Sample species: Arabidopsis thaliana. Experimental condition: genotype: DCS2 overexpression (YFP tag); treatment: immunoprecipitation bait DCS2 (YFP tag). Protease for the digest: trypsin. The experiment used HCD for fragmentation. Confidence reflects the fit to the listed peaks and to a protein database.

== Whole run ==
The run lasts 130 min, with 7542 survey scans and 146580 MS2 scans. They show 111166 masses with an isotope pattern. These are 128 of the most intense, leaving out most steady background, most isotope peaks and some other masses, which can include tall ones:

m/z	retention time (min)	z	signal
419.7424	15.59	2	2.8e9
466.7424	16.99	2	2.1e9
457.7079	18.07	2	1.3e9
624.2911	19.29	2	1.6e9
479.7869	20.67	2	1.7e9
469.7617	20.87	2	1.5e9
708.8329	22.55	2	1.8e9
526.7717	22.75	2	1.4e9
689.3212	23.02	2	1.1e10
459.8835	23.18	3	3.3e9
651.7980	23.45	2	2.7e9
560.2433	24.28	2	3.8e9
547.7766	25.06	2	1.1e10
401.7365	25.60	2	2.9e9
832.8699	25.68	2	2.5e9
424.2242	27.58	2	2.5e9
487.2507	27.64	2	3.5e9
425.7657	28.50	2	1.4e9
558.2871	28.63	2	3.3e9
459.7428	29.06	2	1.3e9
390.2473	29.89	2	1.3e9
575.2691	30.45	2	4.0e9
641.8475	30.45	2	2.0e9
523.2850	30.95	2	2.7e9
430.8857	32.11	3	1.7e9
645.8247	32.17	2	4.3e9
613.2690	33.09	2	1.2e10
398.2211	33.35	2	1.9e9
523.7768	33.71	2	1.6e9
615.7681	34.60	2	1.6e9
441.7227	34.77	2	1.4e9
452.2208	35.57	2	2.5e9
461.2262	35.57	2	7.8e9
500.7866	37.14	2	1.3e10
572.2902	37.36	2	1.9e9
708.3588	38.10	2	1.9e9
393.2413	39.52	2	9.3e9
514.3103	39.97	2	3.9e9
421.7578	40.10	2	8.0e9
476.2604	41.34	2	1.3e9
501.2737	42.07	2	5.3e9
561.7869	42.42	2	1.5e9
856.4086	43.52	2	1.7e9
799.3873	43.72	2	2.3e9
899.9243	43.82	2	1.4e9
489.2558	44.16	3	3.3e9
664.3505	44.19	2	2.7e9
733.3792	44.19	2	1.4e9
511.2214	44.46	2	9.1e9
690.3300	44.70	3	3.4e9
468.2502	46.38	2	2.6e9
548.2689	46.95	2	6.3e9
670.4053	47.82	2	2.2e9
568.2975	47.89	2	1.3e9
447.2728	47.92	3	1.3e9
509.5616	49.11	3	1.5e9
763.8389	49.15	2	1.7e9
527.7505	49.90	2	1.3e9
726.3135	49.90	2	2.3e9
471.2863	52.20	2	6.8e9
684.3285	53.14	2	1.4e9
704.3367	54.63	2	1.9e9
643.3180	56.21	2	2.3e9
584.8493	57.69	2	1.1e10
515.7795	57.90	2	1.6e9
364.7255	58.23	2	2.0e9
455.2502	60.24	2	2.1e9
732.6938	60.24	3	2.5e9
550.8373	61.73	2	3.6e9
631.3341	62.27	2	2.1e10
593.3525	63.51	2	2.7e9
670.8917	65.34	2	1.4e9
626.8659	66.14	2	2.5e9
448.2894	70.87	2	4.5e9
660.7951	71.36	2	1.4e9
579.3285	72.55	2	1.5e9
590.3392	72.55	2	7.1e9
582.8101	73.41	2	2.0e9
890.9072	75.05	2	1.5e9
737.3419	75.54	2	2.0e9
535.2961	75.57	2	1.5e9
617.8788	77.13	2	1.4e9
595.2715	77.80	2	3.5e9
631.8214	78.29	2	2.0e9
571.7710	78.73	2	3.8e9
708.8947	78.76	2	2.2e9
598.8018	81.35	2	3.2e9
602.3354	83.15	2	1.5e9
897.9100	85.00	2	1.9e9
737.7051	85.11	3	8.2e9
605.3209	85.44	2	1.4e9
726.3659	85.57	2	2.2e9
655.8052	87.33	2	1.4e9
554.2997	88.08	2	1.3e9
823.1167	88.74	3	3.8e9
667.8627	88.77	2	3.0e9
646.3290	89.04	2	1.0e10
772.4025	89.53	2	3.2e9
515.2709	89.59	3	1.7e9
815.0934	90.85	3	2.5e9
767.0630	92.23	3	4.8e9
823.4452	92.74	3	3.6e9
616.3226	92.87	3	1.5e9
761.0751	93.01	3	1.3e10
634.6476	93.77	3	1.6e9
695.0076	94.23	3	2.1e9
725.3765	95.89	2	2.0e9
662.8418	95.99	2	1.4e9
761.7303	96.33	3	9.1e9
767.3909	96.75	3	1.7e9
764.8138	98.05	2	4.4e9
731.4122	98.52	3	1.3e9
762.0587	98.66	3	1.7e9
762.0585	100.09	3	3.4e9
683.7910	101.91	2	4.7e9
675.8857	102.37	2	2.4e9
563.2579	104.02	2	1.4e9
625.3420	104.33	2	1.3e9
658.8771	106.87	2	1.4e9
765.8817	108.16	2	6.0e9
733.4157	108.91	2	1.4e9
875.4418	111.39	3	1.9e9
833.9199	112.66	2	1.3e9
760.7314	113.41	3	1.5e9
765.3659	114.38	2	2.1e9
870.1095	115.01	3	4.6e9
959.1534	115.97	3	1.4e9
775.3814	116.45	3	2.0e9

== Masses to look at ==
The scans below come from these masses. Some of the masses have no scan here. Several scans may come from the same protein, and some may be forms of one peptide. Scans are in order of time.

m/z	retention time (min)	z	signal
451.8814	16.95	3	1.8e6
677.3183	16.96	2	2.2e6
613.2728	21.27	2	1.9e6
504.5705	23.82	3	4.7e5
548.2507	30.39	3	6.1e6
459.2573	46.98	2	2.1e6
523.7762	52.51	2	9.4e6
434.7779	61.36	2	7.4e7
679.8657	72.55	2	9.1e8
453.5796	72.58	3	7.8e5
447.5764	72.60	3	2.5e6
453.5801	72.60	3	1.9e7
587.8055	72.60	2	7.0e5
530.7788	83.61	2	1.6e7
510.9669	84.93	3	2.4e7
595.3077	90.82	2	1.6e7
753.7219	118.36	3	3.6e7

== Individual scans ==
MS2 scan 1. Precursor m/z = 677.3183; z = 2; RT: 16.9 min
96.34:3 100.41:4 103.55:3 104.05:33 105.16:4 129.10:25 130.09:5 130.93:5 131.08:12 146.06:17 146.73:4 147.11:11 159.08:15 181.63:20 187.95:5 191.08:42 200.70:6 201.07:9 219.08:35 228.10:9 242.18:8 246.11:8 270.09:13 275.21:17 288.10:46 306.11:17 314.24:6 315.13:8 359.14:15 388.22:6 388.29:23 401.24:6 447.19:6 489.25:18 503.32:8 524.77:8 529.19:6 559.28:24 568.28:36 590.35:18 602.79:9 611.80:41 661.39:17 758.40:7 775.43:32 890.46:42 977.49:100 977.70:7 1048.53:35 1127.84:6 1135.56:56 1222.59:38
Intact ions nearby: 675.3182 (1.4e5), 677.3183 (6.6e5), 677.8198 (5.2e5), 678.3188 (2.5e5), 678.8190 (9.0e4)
Call: MSSASDNASDLKK
Chance of being right: 0.99
From: ATP synthase gamma chain 1, chloroplastic (ATPC1, Q01908)
Identified fragments: imm(M) (104.05) | y(1)-H2O (129.10) | y(1)-NH3 (130.09) | internal-SA-CO (131.08) | y(1) (147.11) | internal-SA (159.08) | a(2) (191.08) | b(2)-H2O (201.07) | b(2) (219.08) | internal-SSA-H2O (228.10) | internal-SSA (246.11) | y(2) (275.21) | b(3)-H2O (288.10) | b(3) (306.11) | b(4)-H2O (359.14) | y(7) 2+ (388.22) | y(3) (388.29) | y(9) 2+ (489.25) | y(4) (503.32) | y(10) 2+ (524.77) | y(11)-H2O 2+ (559.28) | y(11) 2+ (568.28) | y(5) (590.35) | y(12)-H2O 2+ (602.79) | y(12) 2+ (611.80) | y(6) (661.39) | y(7)-NH3 (758.40) | y(7) (775.43) | y(8) (890.46) | y(9) (977.49) | y(10) (1048.53) | y(11) (1135.56) | y(12) (1222.59)

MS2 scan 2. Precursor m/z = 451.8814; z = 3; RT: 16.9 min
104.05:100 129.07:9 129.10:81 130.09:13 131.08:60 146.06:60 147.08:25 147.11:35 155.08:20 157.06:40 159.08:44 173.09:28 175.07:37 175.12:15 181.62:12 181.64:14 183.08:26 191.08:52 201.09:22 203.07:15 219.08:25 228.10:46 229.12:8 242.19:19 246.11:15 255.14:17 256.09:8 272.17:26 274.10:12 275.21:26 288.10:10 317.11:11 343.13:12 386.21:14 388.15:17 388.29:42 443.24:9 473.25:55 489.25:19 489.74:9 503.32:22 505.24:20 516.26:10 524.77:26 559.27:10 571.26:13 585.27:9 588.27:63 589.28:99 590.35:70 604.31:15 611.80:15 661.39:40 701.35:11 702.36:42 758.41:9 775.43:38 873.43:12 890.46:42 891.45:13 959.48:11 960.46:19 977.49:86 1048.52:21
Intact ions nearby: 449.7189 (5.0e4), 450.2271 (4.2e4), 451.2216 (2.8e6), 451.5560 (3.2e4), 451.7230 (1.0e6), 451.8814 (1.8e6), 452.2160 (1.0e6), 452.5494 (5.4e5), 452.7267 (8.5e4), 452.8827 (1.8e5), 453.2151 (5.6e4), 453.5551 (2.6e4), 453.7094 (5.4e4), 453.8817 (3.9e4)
The same neutral mass as scan 1, in a different charge state and at about the same time. The peaks in common include that scan's y(6), y(7), y(8), y(9), y(9) 2+, y(10), y(10) 2+ and y(12) 2+.
Call: MSSASDNASDLKK
Chance of being right: 0.99
From: ATP synthase gamma chain 1, chloroplastic (ATPC1, Q01908)
Identified fragments: imm(M) (104.05) | y(1)-H2O (129.10) | y(1)-NH3 (130.09) | internal-SA-CO (131.08) | internal-SS-CO (147.08) | y(1) (147.11) | internal-SS-H2O (157.06) | internal-SA (159.08) | internal-SS (175.07) | a(2) (191.08) | internal-SD (203.07) | b(2) (219.08) | internal-SSA-H2O (228.10) | internal-DL (229.12) | internal-LK (242.19) | internal-SSA (246.11) | internal-ASD-H2O (256.09) | internal-ASD (274.10) | y(2) (275.21) | b(3)-H2O (288.10) | internal-SDN (317.11) | internal-ASDN (388.15) | y(3) (388.29) | y(9) 2+ (489.25) | y(4) (503.32) | y(10)-NH3 2+ (516.26) | y(10) 2+ (524.77) | y(11)-H2O 2+ (559.27) | y(5) (590.35) | y(12) 2+ (611.80) | y(6) (661.39) | y(7)-NH3 (758.41) | y(7) (775.43) | y(8)-NH3 (873.43) | y(8) (890.46) | y(9)-H2O (959.48) | y(9)-NH3 (960.46) | y(9) (977.49) | y(10) (1048.52)

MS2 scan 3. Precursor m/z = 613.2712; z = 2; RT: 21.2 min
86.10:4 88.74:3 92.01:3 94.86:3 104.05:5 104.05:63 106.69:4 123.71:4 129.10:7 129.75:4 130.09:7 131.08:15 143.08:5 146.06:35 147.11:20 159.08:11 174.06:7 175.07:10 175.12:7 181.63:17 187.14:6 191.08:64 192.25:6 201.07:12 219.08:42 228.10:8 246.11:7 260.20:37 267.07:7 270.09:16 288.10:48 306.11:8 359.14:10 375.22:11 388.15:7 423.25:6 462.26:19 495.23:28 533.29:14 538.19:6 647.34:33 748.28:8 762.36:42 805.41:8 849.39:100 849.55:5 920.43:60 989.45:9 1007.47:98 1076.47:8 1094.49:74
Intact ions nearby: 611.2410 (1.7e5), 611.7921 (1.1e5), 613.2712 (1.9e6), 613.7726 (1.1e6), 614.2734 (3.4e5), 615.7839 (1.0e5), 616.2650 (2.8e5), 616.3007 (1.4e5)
Relative to scan 1, this peptide measures about 128.09 Da lighter. Shared peaks include that scan's b(2), b(3) and y(1). Shifted by that mass: that scan's y(3) to 260.20 (y(2) here), y(4) to 375.22 (y(3) here), y(5) to 462.26 (y(4) here), y(6) to 533.29 (y(5) here), y(7) to 647.34 (y(6) here).
Call: MSSASDNASDLK
Chance of being right: 0.99
From: ATP synthase gamma chain 1, chloroplastic (ATPC1, Q01908)
Identified fragments: imm(L/I) (86.10) | imm(M) (104.05) | y(1)-H2O (129.10) | y(1)-NH3 (130.09) | internal-SA-CO (131.08) | y(1) (147.11) | internal-SA (159.08) | internal-SS (175.07) | a(2) (191.08) | b(2)-H2O (201.07) | b(2) (219.08) | internal-SSA-H2O (228.10) | internal-SSA (246.11) | y(2) (260.20) | b(3)-H2O (288.10) | b(3) (306.11) | b(4)-H2O (359.14) | y(3) (375.22) | internal-ASDN (388.15) | y(4) (462.26) | y(10)-H2O 2+ (495.23) | y(5) (533.29) | y(6) (647.34) | y(7) (762.36) | y(8) (849.39) | y(9) (920.43) | y(10)-H2O (989.45) | y(10) (1007.47) | y(11) (1094.49)

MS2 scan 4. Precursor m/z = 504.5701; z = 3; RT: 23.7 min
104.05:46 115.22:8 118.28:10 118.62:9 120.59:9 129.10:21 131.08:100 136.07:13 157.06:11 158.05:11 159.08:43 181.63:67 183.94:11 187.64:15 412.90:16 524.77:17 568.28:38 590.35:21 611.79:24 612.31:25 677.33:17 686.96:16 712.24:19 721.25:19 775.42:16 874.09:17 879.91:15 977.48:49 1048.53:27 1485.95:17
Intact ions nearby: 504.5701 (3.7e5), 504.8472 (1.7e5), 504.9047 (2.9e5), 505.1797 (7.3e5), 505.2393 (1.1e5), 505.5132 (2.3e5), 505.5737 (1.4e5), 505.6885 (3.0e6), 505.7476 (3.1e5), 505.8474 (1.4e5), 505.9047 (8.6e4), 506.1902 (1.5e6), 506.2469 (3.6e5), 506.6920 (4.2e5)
Relative to scan 2, this peptide measures about 158.07 Da heavier. The peaks in common include that scan's y(5), y(7), y(9), y(10), y(10) 2+ and y(12) 2+. Moved by the same mass, divided by the ion's charge: that scan's y(9) 2+ to 568.28 (y(11) 2+ here).
Call: SAMSSASDNASDLKK
Chance of being right: 0.99
From: ATP synthase gamma chain 1, chloroplastic (ATPC1, Q01908)
Identified fragments: imm(M) (104.05) | y(1)-H2O (129.10) | a(2) (131.08) | b(2) (159.08) | y(10) 2+ (524.77) | y(11) 2+ (568.28) | y(5) (590.35) | y(12) 2+ (611.79) | y(13) 2+ (677.33) | y(7) (775.42) | y(9) (977.48) | y(10) (1048.53)

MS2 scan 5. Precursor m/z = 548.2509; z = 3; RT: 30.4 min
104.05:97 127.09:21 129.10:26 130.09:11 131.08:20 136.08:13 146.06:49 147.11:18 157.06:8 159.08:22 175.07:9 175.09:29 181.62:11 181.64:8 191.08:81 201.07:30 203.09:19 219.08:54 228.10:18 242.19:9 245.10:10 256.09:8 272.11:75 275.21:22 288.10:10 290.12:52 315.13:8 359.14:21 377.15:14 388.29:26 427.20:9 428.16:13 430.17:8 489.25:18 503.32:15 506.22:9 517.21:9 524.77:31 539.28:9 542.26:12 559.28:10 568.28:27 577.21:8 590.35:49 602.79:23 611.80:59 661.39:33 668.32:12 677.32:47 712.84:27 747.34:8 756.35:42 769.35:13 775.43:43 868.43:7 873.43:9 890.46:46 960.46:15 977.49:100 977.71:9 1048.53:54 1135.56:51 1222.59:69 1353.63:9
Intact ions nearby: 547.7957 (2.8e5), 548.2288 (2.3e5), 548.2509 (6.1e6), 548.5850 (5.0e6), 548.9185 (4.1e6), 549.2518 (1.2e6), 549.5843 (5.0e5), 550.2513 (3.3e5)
Compared with scan 4, this peptide measures about 131.04 Da heavier. Shared peaks include scan 4's y(5), y(7), y(9), y(10), y(10) 2+, y(11) 2+, y(12) 2+ and y(13) 2+. Moved by the same mass: scan 4's b(2) to 290.12 (b(3) here).
Call: MSAMSSASDNASDLKK
Chance of being right: 0.99
From: ATP synthase gamma chain 1, chloroplastic (ATPC1, Q01908)
Identified fragments: imm(M) (104.05) | y(1)-H2O (129.10) | y(1)-NH3 (130.09) | internal-SA-CO (131.08) | y(1) (147.11) | internal-SS-H2O (157.06) | internal-SA (159.08) | internal-SS (175.07) | internal-AM-CO (175.09) | a(2) (191.08) | b(2)-H2O (201.07) | internal-AM (203.09) | b(2) (219.08) | internal-LK (242.19) | b(3)-H2O (272.11) | y(2) (275.21) | b(3) (290.12) | internal-SAMS (377.15) | y(3) (388.29) | y(9) 2+ (489.25) | y(4) (503.32) | y(10) 2+ (524.77) | y(11)-H2O 2+ (559.28) | y(11) 2+ (568.28) | b(6)-H2O (577.21) | y(5) (590.35) | y(12)-H2O 2+ (602.79) | y(12) 2+ (611.80) | y(6) (661.39) | y(13)-H2O 2+ (668.32) | y(13) 2+ (677.32) | y(14) 2+ (712.84) | y(15)-H2O 2+ (747.34) | y(15) 2+ (756.35) | y(7) (775.43) | y(8)-NH3 (873.43) | y(8) (890.46) | y(9)-NH3 (960.46) | y(9) (977.49) | y(10) (1048.53) | y(11) (1135.56) | y(12) (1222.59) | y(13) (1353.63)

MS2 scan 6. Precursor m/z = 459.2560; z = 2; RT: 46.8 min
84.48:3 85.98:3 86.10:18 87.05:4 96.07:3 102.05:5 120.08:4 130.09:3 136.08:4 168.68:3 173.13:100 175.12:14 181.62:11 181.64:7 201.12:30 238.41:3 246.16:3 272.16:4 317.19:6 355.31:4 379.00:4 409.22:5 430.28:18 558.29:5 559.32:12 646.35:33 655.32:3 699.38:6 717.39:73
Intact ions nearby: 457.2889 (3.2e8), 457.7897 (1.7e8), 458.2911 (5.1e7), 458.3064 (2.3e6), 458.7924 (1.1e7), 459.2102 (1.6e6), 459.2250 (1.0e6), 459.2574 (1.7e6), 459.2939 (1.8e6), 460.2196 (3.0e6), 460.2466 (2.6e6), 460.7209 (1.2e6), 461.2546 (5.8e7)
Call: SLASELAAR
Chance of being right: 0.99
From: ATP synthase gamma chain 1, chloroplastic (ATPC1, Q01908)
Identified fragments: imm(L/I) (86.10) | imm(E) (102.05) | a(2) (173.13) | y(1) (175.12) | b(2) (201.12) | y(2) (246.16) | b(3) (272.16) | y(3) (317.19) | y(4) (430.28) | y(5) (559.32) | y(6) (646.35) | y(7)-H2O (699.38) | y(7) (717.39)

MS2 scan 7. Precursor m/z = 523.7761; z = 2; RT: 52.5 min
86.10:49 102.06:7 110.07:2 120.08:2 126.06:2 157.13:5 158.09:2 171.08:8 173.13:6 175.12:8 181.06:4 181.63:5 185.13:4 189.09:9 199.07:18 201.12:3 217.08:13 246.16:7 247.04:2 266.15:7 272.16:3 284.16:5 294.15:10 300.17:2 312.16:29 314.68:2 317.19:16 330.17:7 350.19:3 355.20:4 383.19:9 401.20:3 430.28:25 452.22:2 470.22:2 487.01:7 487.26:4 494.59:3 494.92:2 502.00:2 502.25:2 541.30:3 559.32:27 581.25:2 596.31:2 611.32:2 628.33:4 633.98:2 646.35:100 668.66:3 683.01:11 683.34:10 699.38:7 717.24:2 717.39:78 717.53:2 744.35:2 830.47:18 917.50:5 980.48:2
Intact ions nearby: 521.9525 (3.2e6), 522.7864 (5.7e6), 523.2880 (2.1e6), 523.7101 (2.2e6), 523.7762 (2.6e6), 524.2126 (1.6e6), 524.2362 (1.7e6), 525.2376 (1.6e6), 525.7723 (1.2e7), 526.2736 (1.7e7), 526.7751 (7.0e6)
Against scan 6, this peptide measures about 129.04 Da heavier. Recurring here: that scan's y(1), y(2), y(3), y(4), y(5), y(6) and y(7). Moved by the same mass: scan 6's b(2) to 330.17 (b(3) here), b(3) to 401.20 (b(4) here).
Call: ESLASELAAR
Chance of being right: 0.99
From: ATP synthase gamma chain 1, chloroplastic (ATPC1, Q01908)
Identified fragments: imm(L/I) (86.10) | a(1) (102.06) | internal-LA-CO (157.13) | y(1)-NH3 (158.09) | internal-SL-CO (173.13) | y(1) (175.12) | internal-LA (185.13) | a(2) (189.09) | b(2)-H2O (199.07) | internal-SL (201.12) | b(2) (217.08) | y(2) (246.16) | internal-SLA (272.16) | y(3)-NH3 (300.17) | b(3)-H2O (312.16) | y(6)-H2O 2+ (314.68) | y(3) (317.19) | b(3) (330.17) | y(7)-H2O 2+ (350.19) | b(4)-H2O (383.19) | b(4) (401.20) | y(4) (430.28) | b(5)-H2O (470.22) | y(5)-H2O (541.30) | y(5) (559.32) | y(6) (646.35) | y(7)-H2O (699.38) | y(7) (717.39) | y(8) (830.47) | y(9) (917.50)

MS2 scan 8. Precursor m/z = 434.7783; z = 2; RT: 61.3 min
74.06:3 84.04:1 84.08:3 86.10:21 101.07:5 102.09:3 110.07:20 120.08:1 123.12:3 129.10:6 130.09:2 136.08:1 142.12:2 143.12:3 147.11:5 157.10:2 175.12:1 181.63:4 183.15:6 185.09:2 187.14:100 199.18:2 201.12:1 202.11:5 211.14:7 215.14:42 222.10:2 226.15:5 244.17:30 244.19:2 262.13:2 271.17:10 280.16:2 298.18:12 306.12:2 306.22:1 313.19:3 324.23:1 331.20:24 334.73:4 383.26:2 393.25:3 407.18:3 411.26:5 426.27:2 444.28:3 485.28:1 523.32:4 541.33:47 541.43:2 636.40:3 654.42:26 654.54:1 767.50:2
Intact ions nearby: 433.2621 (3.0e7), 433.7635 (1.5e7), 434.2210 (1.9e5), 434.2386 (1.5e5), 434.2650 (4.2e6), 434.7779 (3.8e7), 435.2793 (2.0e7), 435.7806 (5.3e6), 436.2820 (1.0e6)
Call: TLLPLSPK
Chance of being right: 0.99
From: ATP synthase gamma chain 1, chloroplastic (ATPC1, Q01908)
Identified fragments: a(1) (74.06) | imm(K-NH3) (84.08) | imm(L/I) (86.10) | y(1)-H2O (129.10) | y(1)-NH3 (130.09) | y(1) (147.11) | internal-SP-CO (157.10) | internal-LP-CO (183.15) | internal-SP (185.09) | a(2) (187.14) | internal-LS (201.12) | internal-LP (211.14) | b(2) (215.14) | y(2)-H2O (226.15) | y(2) (244.17) | y(5) 2+ (271.17) | internal-PLS-H2O (280.16) | internal-PLS (298.18) | y(3)-H2O (313.19) | internal-LLP (324.23) | y(3) (331.20) | internal-LPLS (411.26) | parent-NH3 2+ (426.27) | y(4) (444.28) | y(5)-H2O (523.32) | y(5) (541.33) | y(6)-H2O (636.40) | y(6) (654.42) | y(7) (767.50)

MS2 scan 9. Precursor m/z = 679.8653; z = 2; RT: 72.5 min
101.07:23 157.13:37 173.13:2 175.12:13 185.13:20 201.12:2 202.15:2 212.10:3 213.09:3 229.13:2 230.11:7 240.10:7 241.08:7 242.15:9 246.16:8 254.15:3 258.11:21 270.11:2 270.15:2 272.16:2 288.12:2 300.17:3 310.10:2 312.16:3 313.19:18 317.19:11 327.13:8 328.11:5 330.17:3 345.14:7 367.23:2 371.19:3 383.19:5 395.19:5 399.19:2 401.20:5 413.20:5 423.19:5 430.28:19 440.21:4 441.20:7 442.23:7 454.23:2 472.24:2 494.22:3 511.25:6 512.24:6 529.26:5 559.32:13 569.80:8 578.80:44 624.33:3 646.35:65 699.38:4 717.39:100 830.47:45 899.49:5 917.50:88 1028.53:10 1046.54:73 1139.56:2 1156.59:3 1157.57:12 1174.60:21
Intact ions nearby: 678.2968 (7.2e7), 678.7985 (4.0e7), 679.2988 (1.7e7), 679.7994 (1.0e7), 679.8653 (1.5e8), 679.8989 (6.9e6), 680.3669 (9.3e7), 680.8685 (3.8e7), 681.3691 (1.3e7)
Relative to scan 7, this peptide measures about 312.18 Da heavier. Recurring here: scan 7's y(2), y(3), y(4), y(5), y(6), y(7), y(8) and y(9). Moved by the same mass: scan 7's b(2) to 529.26 (b(5) here).
Call: ALQESLASELAAR
Chance of being right: 0.99
From: ATP synthase gamma chain 1, chloroplastic (ATPC1, Q01908)
Identified fragments: imm(Q) (101.07) | a(2) (157.13) | internal-SL-CO (173.13) | y(1) (175.12) | b(2) (185.13) | internal-SL (201.12) | y(2)-NH3 (229.13) | internal-QE-CO (230.11) | internal-QE-H2O (240.10) | internal-LQ (242.15) | y(2) (246.16) | internal-SLA-H2O (254.15) | internal-QE (258.11) | internal-ASE-H2O (270.11) | internal-SLA (272.16) | internal-ASE (288.12) | y(3)-NH3 (300.17) | internal-ESL-H2O (312.16) | b(3) (313.19) | y(3) (317.19) | internal-QES-H2O (327.13) | internal-ESL (330.17) | internal-QES (345.14) | internal-LQE (371.19) | internal-ESLA (401.20) | y(4) (430.28) | b(4) (442.23) | b(5)-H2O (511.25) | b(5)-NH3 (512.24) | b(5) (529.26) | y(5) (559.32) | y(11)-H2O 2+ (578.80) | b(6)-H2O (624.33) | y(6) (646.35) | y(7)-H2O (699.38) | y(7) (717.39) | y(8) (830.47) | y(9)-H2O (899.49) | y(9) (917.50) | y(10)-H2O (1028.53) | y(10) (1046.54) | y(11)-H2O (1156.59) | y(11)-NH3 (1157.57) | y(11) (1174.60)

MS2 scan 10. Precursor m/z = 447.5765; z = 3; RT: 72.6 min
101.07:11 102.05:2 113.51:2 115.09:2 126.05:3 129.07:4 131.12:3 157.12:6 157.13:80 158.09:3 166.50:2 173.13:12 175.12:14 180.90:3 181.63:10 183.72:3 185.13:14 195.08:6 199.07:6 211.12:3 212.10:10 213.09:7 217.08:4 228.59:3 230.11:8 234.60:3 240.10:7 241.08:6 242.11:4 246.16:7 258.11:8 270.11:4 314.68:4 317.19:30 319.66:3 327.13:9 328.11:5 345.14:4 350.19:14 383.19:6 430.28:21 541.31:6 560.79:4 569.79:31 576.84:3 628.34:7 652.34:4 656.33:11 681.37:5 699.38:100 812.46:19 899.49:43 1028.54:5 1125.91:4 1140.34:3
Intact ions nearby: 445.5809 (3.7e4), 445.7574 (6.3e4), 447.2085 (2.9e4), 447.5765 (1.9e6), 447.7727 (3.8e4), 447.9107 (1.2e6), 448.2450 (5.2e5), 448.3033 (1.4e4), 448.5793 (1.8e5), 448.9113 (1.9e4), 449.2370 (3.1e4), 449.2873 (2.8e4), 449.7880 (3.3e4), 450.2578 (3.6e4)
Against scan 9, the neutral mass is about 18.01 Da lighter. The peaks in common include scan 9's b(2), y(1), y(2), y(3) and y(4). Moved by the same mass: that scan's y(5) to 541.31, y(6) to 628.34, y(7) to 699.38, y(8) to 812.46, y(9) to 899.49.
Call: ALQESLASE[-18.0106]LAAR
Chance of being right: 0.70
Other candidates: ALQESLAS[-18.0106]ELAAR - 0.20
From: ATP synthase gamma chain 1, chloroplastic (ATPC1, Q01908)
Identified fragments (first sequence): imm(Q) (101.07) | imm(E) (102.05) | a(2) (157.13) | y(1)-NH3 (158.09) | y(1) (175.12) | b(2) (185.13) | internal-SE[-18.0106] (199.07) | internal-ES (217.08) | internal-QE-CO (230.11) | internal-QE-H2O (240.10) | y(2) (246.16) | internal-QE (258.11) | internal-ASE[-18.0106] (270.11) | y(6) 2+ (314.68) | y(3) (317.19) | internal-QES-H2O (327.13) | internal-QES (345.14) | y(7) 2+ (350.19) | internal-LASE[-18.0106] (383.19) | y(4) (430.28) | y(5) (541.31) | y(11)-H2O 2+ (569.79) | y(6) (628.34) | y(7)-H2O (681.37) | y(7) (699.38) | y(8) (812.46) | y(9) (899.49) | y(10) (1028.54)

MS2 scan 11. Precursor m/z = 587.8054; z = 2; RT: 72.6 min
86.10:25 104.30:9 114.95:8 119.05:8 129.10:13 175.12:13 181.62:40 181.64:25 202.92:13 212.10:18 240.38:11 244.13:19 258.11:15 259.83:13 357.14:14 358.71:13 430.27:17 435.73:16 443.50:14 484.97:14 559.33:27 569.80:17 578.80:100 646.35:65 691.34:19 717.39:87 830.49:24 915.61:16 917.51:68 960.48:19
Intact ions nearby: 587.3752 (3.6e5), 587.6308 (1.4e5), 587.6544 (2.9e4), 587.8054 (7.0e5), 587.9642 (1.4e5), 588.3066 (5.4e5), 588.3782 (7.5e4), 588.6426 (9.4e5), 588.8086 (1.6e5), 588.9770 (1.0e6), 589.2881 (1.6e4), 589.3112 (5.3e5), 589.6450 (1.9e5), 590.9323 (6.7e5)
Against scan 7, this peptide measures about 128.06 Da heavier. Recurring here: that scan's y(1), y(4), y(5), y(6), y(7), y(8) and y(9).
Call: QESLASELAAR
Chance of being right: 0.99
From: ATP synthase gamma chain 1, chloroplastic (ATPC1, Q01908)
Identified fragments: imm(L/I) (86.10) | y(1) (175.12) | b(2) (258.11) | y(4) (430.27) | y(5) (559.33) | parent-H2O 2+ (578.80) | y(6) (646.35) | y(7) (717.39) | y(8) (830.49) | y(9) (917.51)

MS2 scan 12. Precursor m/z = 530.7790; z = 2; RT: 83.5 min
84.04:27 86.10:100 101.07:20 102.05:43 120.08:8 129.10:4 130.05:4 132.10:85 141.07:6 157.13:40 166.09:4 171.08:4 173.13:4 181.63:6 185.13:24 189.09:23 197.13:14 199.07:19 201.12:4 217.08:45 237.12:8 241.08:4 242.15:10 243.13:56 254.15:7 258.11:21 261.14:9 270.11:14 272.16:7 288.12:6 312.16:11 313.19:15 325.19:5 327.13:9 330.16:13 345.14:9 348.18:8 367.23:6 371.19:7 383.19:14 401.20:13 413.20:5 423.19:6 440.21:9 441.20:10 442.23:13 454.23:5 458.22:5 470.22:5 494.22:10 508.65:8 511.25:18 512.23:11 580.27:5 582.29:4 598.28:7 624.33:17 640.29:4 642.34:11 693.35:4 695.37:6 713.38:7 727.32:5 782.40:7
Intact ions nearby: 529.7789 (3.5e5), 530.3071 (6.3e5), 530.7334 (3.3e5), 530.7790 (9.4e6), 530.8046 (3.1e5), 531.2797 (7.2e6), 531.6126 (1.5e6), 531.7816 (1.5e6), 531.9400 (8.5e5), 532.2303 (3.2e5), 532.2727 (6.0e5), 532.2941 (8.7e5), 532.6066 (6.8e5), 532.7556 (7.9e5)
Compared with scan 9, the neutral mass is about 298.17 Da lighter. Recurring here: scan 9's b(2), b(3) and b(4). Shifted by that mass: scan 9's y(4) to 132.10 (y(1) here), y(5) to 261.14 (y(2) here), y(6) to 348.18 (y(3) here).
Call: ALQESLASEL
Chance of being right: 0.99
From: ATP synthase gamma chain 1, chloroplastic (ATPC1, Q01908) (or a close relative)
Identified fragments: imm(E-H2O) (84.04) | imm(L/I) (86.10) | imm(Q) (101.07) | imm(E) (102.05) | y(1) (132.10) | a(2) (157.13) | internal-SL-CO (173.13) | b(2) (185.13) | internal-ES-CO (189.09) | internal-ES-H2O (199.07) | internal-SL (201.12) | internal-ES (217.08) | internal-LQ (242.15) | y(2)-H2O (243.13) | internal-SLA-H2O (254.15) | internal-QE (258.11) | y(2) (261.14) | internal-ASE-H2O (270.11) | internal-SLA (272.16) | internal-ASE (288.12) | b(3) (313.19) | internal-QES-H2O (327.13) | y(3)-H2O (330.16) | internal-QES (345.14) | y(3) (348.18) | internal-LQE (371.19) | y(4)-H2O (401.20) | b(4) (442.23) | internal-LQES (458.22) | b(5)-H2O (511.25) | b(5)-NH3 (512.23) | b(6)-H2O (624.33) | b(6) (642.34) | b(7)-H2O (695.37) | b(7) (713.38) | b(8)-H2O (782.40)

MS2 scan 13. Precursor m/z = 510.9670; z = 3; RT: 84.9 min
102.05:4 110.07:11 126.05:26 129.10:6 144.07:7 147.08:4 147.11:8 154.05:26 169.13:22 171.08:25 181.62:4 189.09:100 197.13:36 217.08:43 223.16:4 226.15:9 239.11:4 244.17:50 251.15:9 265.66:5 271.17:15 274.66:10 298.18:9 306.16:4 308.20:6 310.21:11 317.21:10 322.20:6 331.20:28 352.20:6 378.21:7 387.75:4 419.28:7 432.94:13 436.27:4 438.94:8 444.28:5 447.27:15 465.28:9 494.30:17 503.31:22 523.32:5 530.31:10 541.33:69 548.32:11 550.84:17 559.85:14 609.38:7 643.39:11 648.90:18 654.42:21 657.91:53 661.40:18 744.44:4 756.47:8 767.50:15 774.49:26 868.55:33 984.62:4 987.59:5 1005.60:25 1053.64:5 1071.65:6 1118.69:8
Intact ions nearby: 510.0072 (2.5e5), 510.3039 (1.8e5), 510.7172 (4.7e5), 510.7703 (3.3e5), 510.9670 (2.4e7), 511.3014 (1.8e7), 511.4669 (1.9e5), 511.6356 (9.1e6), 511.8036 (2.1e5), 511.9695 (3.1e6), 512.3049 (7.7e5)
Compared with scan 8, the neutral mass is about 662.34 Da heavier. Recurring here: scan 8's y(1), y(2), y(3), y(4), y(5), y(5) 2+, y(6) and y(7).
Call: SEPVIHTLLPLSPK
Chance of being right: 0.99
From: ATP synthase gamma chain 1, chloroplastic (ATPC1, Q01908)
Identified fragments: imm(E) (102.05) | imm(H) (110.07) | y(1)-H2O (129.10) | y(1) (147.11) | internal-PV-CO (169.13) | a(2) (189.09) | internal-PV (197.13) | b(2) (217.08) | internal-IH-CO (223.16) | y(2)-H2O (226.15) | internal-HT (239.11) | y(2) (244.17) | internal-IH (251.15) | y(5) 2+ (271.17) | internal-PLS (298.18) | internal-PVI (310.21) | y(3) (331.20) | internal-IHT (352.20) | y(12) 3+ (438.94) | y(4) (444.28) | internal-PVIH (447.27) | internal-IHTL (465.28) | y(9)-H2O 2+ (494.30) | y(9) 2+ (503.31) | y(5)-H2O (523.32) | y(5) (541.33) | internal-PVIHT (548.32) | y(10)-H2O 2+ (550.84) | y(10) 2+ (559.85) | y(11) 2+ (609.38) | y(12)-H2O 2+ (648.90) | y(6) (654.42) | y(12) 2+ (657.91) | internal-PVIHTL (661.40) | y(7) (767.50) | y(8) (868.55) | y(9)-H2O (987.59) | y(9) (1005.60) | y(10) (1118.69)

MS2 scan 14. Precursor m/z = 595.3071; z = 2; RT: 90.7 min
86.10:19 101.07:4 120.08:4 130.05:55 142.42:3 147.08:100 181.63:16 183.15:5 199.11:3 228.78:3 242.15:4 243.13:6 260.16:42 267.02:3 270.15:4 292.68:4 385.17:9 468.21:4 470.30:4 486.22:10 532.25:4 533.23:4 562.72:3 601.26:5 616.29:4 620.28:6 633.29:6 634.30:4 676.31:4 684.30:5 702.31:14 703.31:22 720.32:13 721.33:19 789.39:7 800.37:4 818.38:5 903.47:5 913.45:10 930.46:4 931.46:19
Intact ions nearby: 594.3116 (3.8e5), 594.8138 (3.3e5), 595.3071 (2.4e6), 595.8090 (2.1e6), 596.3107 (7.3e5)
Call: TPTADFSPILQ
Chance of being right: 0.98
From: ATP synthase gamma chain 1, chloroplastic (ATPC1, Q01908)
Identified fragments: imm(L/I) (86.10) | imm(Q) (101.07) | imm(F) (120.08) | y(1)-NH3 (130.05) | y(1) (147.08) | b(2) (199.11) | y(2)-H2O (242.15) | y(2)-NH3 (243.13) | y(2) (260.16) | internal-PTA (270.15) | internal-PTAD (385.17) | b(5)-H2O (468.21) | y(4) (470.30) | b(5) (486.22) | b(6) (633.29) | b(7)-H2O (702.31) | b(7) (720.32) | b(9) (930.46)

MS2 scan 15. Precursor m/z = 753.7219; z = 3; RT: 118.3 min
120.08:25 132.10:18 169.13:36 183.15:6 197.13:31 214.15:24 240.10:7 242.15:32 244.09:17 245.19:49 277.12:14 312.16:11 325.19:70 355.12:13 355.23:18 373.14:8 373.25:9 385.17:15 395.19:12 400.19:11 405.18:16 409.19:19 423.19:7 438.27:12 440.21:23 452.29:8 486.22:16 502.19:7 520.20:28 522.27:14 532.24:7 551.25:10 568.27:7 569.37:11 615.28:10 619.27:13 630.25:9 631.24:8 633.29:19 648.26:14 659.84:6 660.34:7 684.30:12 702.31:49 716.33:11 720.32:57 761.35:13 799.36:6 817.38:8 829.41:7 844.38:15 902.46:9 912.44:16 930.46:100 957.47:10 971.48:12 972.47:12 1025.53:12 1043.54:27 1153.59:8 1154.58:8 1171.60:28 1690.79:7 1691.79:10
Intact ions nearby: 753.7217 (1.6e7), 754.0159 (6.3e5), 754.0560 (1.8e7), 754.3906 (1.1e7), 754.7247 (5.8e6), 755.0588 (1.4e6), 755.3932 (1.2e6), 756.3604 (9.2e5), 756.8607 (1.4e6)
Against scan 14, this peptide measures about 1069.54 Da heavier. Recurring here: that scan's b(5), b(6), b(7) and b(9).
Call: TPTADFSPILQFEQDPVQIL
Chance of being right: 0.99
From: ATP synthase gamma chain 1, chloroplastic (ATPC1, Q01908)
Identified fragments: imm(F) (120.08) | y(1) (132.10) | internal-PV-CO (169.13) | internal-PV (197.13) | internal-LQ-CO (214.15) | internal-LQ (242.15) | internal-QD (244.09) | y(2) (245.19) | internal-FE (277.12) | internal-DPV (312.16) | internal-PVQ (325.19) | internal-EQD-H2O (355.12) | y(3)-H2O (355.23) | internal-EQD (373.14) | y(3) (373.25) | internal-PTAD (385.17) | internal-QFE (405.18) | internal-PVQI (438.27) | internal-QDPV (440.21) | internal-PILQ (452.29) | b(5) (486.22) | internal-FEQD (520.20) | internal-PTADF (532.24) | y(5) (569.37) | b(6)-H2O (615.28) | internal-PTADFS (619.27) | b(6) (633.29) | b(7)-H2O (702.31) | b(7) (720.32) | b(8)-H2O (799.36) | b(8) (817.38) | a(9) (902.46) | b(9)-H2O (912.44) | b(9) (930.46) | b(10)-H2O (1025.53) | b(10) (1043.54) | b(11)-H2O (1153.59) | b(11)-NH3 (1154.58) | b(11) (1171.60) | b(15) (1690.79) | b(15) 13C (1691.79)

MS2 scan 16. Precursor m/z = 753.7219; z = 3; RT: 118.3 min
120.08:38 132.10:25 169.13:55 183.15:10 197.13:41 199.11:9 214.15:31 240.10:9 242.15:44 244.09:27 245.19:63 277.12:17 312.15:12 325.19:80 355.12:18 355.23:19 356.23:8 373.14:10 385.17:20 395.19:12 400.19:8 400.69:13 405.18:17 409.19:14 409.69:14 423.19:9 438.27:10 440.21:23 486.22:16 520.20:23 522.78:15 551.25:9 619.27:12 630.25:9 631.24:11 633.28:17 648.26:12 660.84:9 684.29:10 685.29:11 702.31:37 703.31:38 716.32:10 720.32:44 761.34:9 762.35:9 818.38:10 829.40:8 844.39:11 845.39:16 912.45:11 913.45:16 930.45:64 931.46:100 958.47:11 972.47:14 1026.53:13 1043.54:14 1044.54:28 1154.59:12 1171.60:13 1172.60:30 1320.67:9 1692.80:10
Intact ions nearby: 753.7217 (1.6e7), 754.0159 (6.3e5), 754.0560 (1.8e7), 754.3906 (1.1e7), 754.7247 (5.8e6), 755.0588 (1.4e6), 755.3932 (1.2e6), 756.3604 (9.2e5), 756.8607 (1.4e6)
The same precursor as scan 15 and at about the same time. Recurring here: that scan's b(5), b(6), b(7), b(9), b(10), b(11), y(1) and y(2).
Call: TPTADFSPILQFEQDPVQIL
Chance of being right: 0.90
From: ATP synthase gamma chain 1, chloroplastic (ATPC1, Q01908)
Identified fragments: imm(F) (120.08) | y(1) (132.10) | b(2) (199.11) | y(2) (245.19) | internal-DPV (312.15) | internal-PVQ (325.19) | internal-EQD-H2O (355.12) | y(3)-H2O (355.23) | internal-EQD (373.14) | internal-PTAD (385.17) | internal-QFE (405.18) | internal-PVQI (438.27) | internal-QDPV (440.21) | b(5) (486.22) | internal-FEQD (520.20) | internal-PTADFS (619.27) | b(6) (633.28) | b(7)-H2O (702.31) | b(7) (720.32) | b(9)-H2O (912.45) | b(9) (930.45) | b(10) (1043.54) | b(11) (1171.60)

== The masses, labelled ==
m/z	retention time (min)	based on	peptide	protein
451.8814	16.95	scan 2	MSSASDNASDLKK	ATPC1
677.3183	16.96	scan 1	MSSASDNASDLKK	ATPC1
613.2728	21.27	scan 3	MSSASDNASDLK	ATPC1
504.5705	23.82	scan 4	SAMSSASDNASDLKK	ATPC1
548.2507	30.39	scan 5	MSAMSSASDNASDLKK	ATPC1
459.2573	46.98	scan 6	SLASELAAR	ATPC1
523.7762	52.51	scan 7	ESLASELAAR	ATPC1
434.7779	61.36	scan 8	TLLPLSPK	ATPC1
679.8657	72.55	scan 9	ALQESLASELAAR	ATPC1
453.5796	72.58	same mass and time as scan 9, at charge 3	ALQESLASELAAR	ATPC1
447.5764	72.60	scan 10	ALQESLASE[-18.0106]LAAR (site uncertain)	ATPC1
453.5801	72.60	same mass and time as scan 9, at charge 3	ALQESLASELAAR	ATPC1
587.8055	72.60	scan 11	QESLASELAAR	ATPC1
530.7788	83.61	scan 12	ALQESLASEL	ATPC1 (or a close relative)
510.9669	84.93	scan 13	SEPVIHTLLPLSPK	ATPC1
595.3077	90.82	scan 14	TPTADFSPILQ	ATPC1
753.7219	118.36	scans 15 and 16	TPTADFSPILQFEQDPVQIL	ATPC1

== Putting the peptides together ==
- Scans 1, 2, 3, 4, 5, 6, 7, 8, 9, 10, 11, 12, 13, 14, 15 and 16: 13 peptides of ATP synthase gamma chain 1, chloroplastic (ATPC1, Q01908). These scans cover residues 232-245, 282-301 and 316-344 of its 373 residues. 1 of the peptides could also come from a close relative.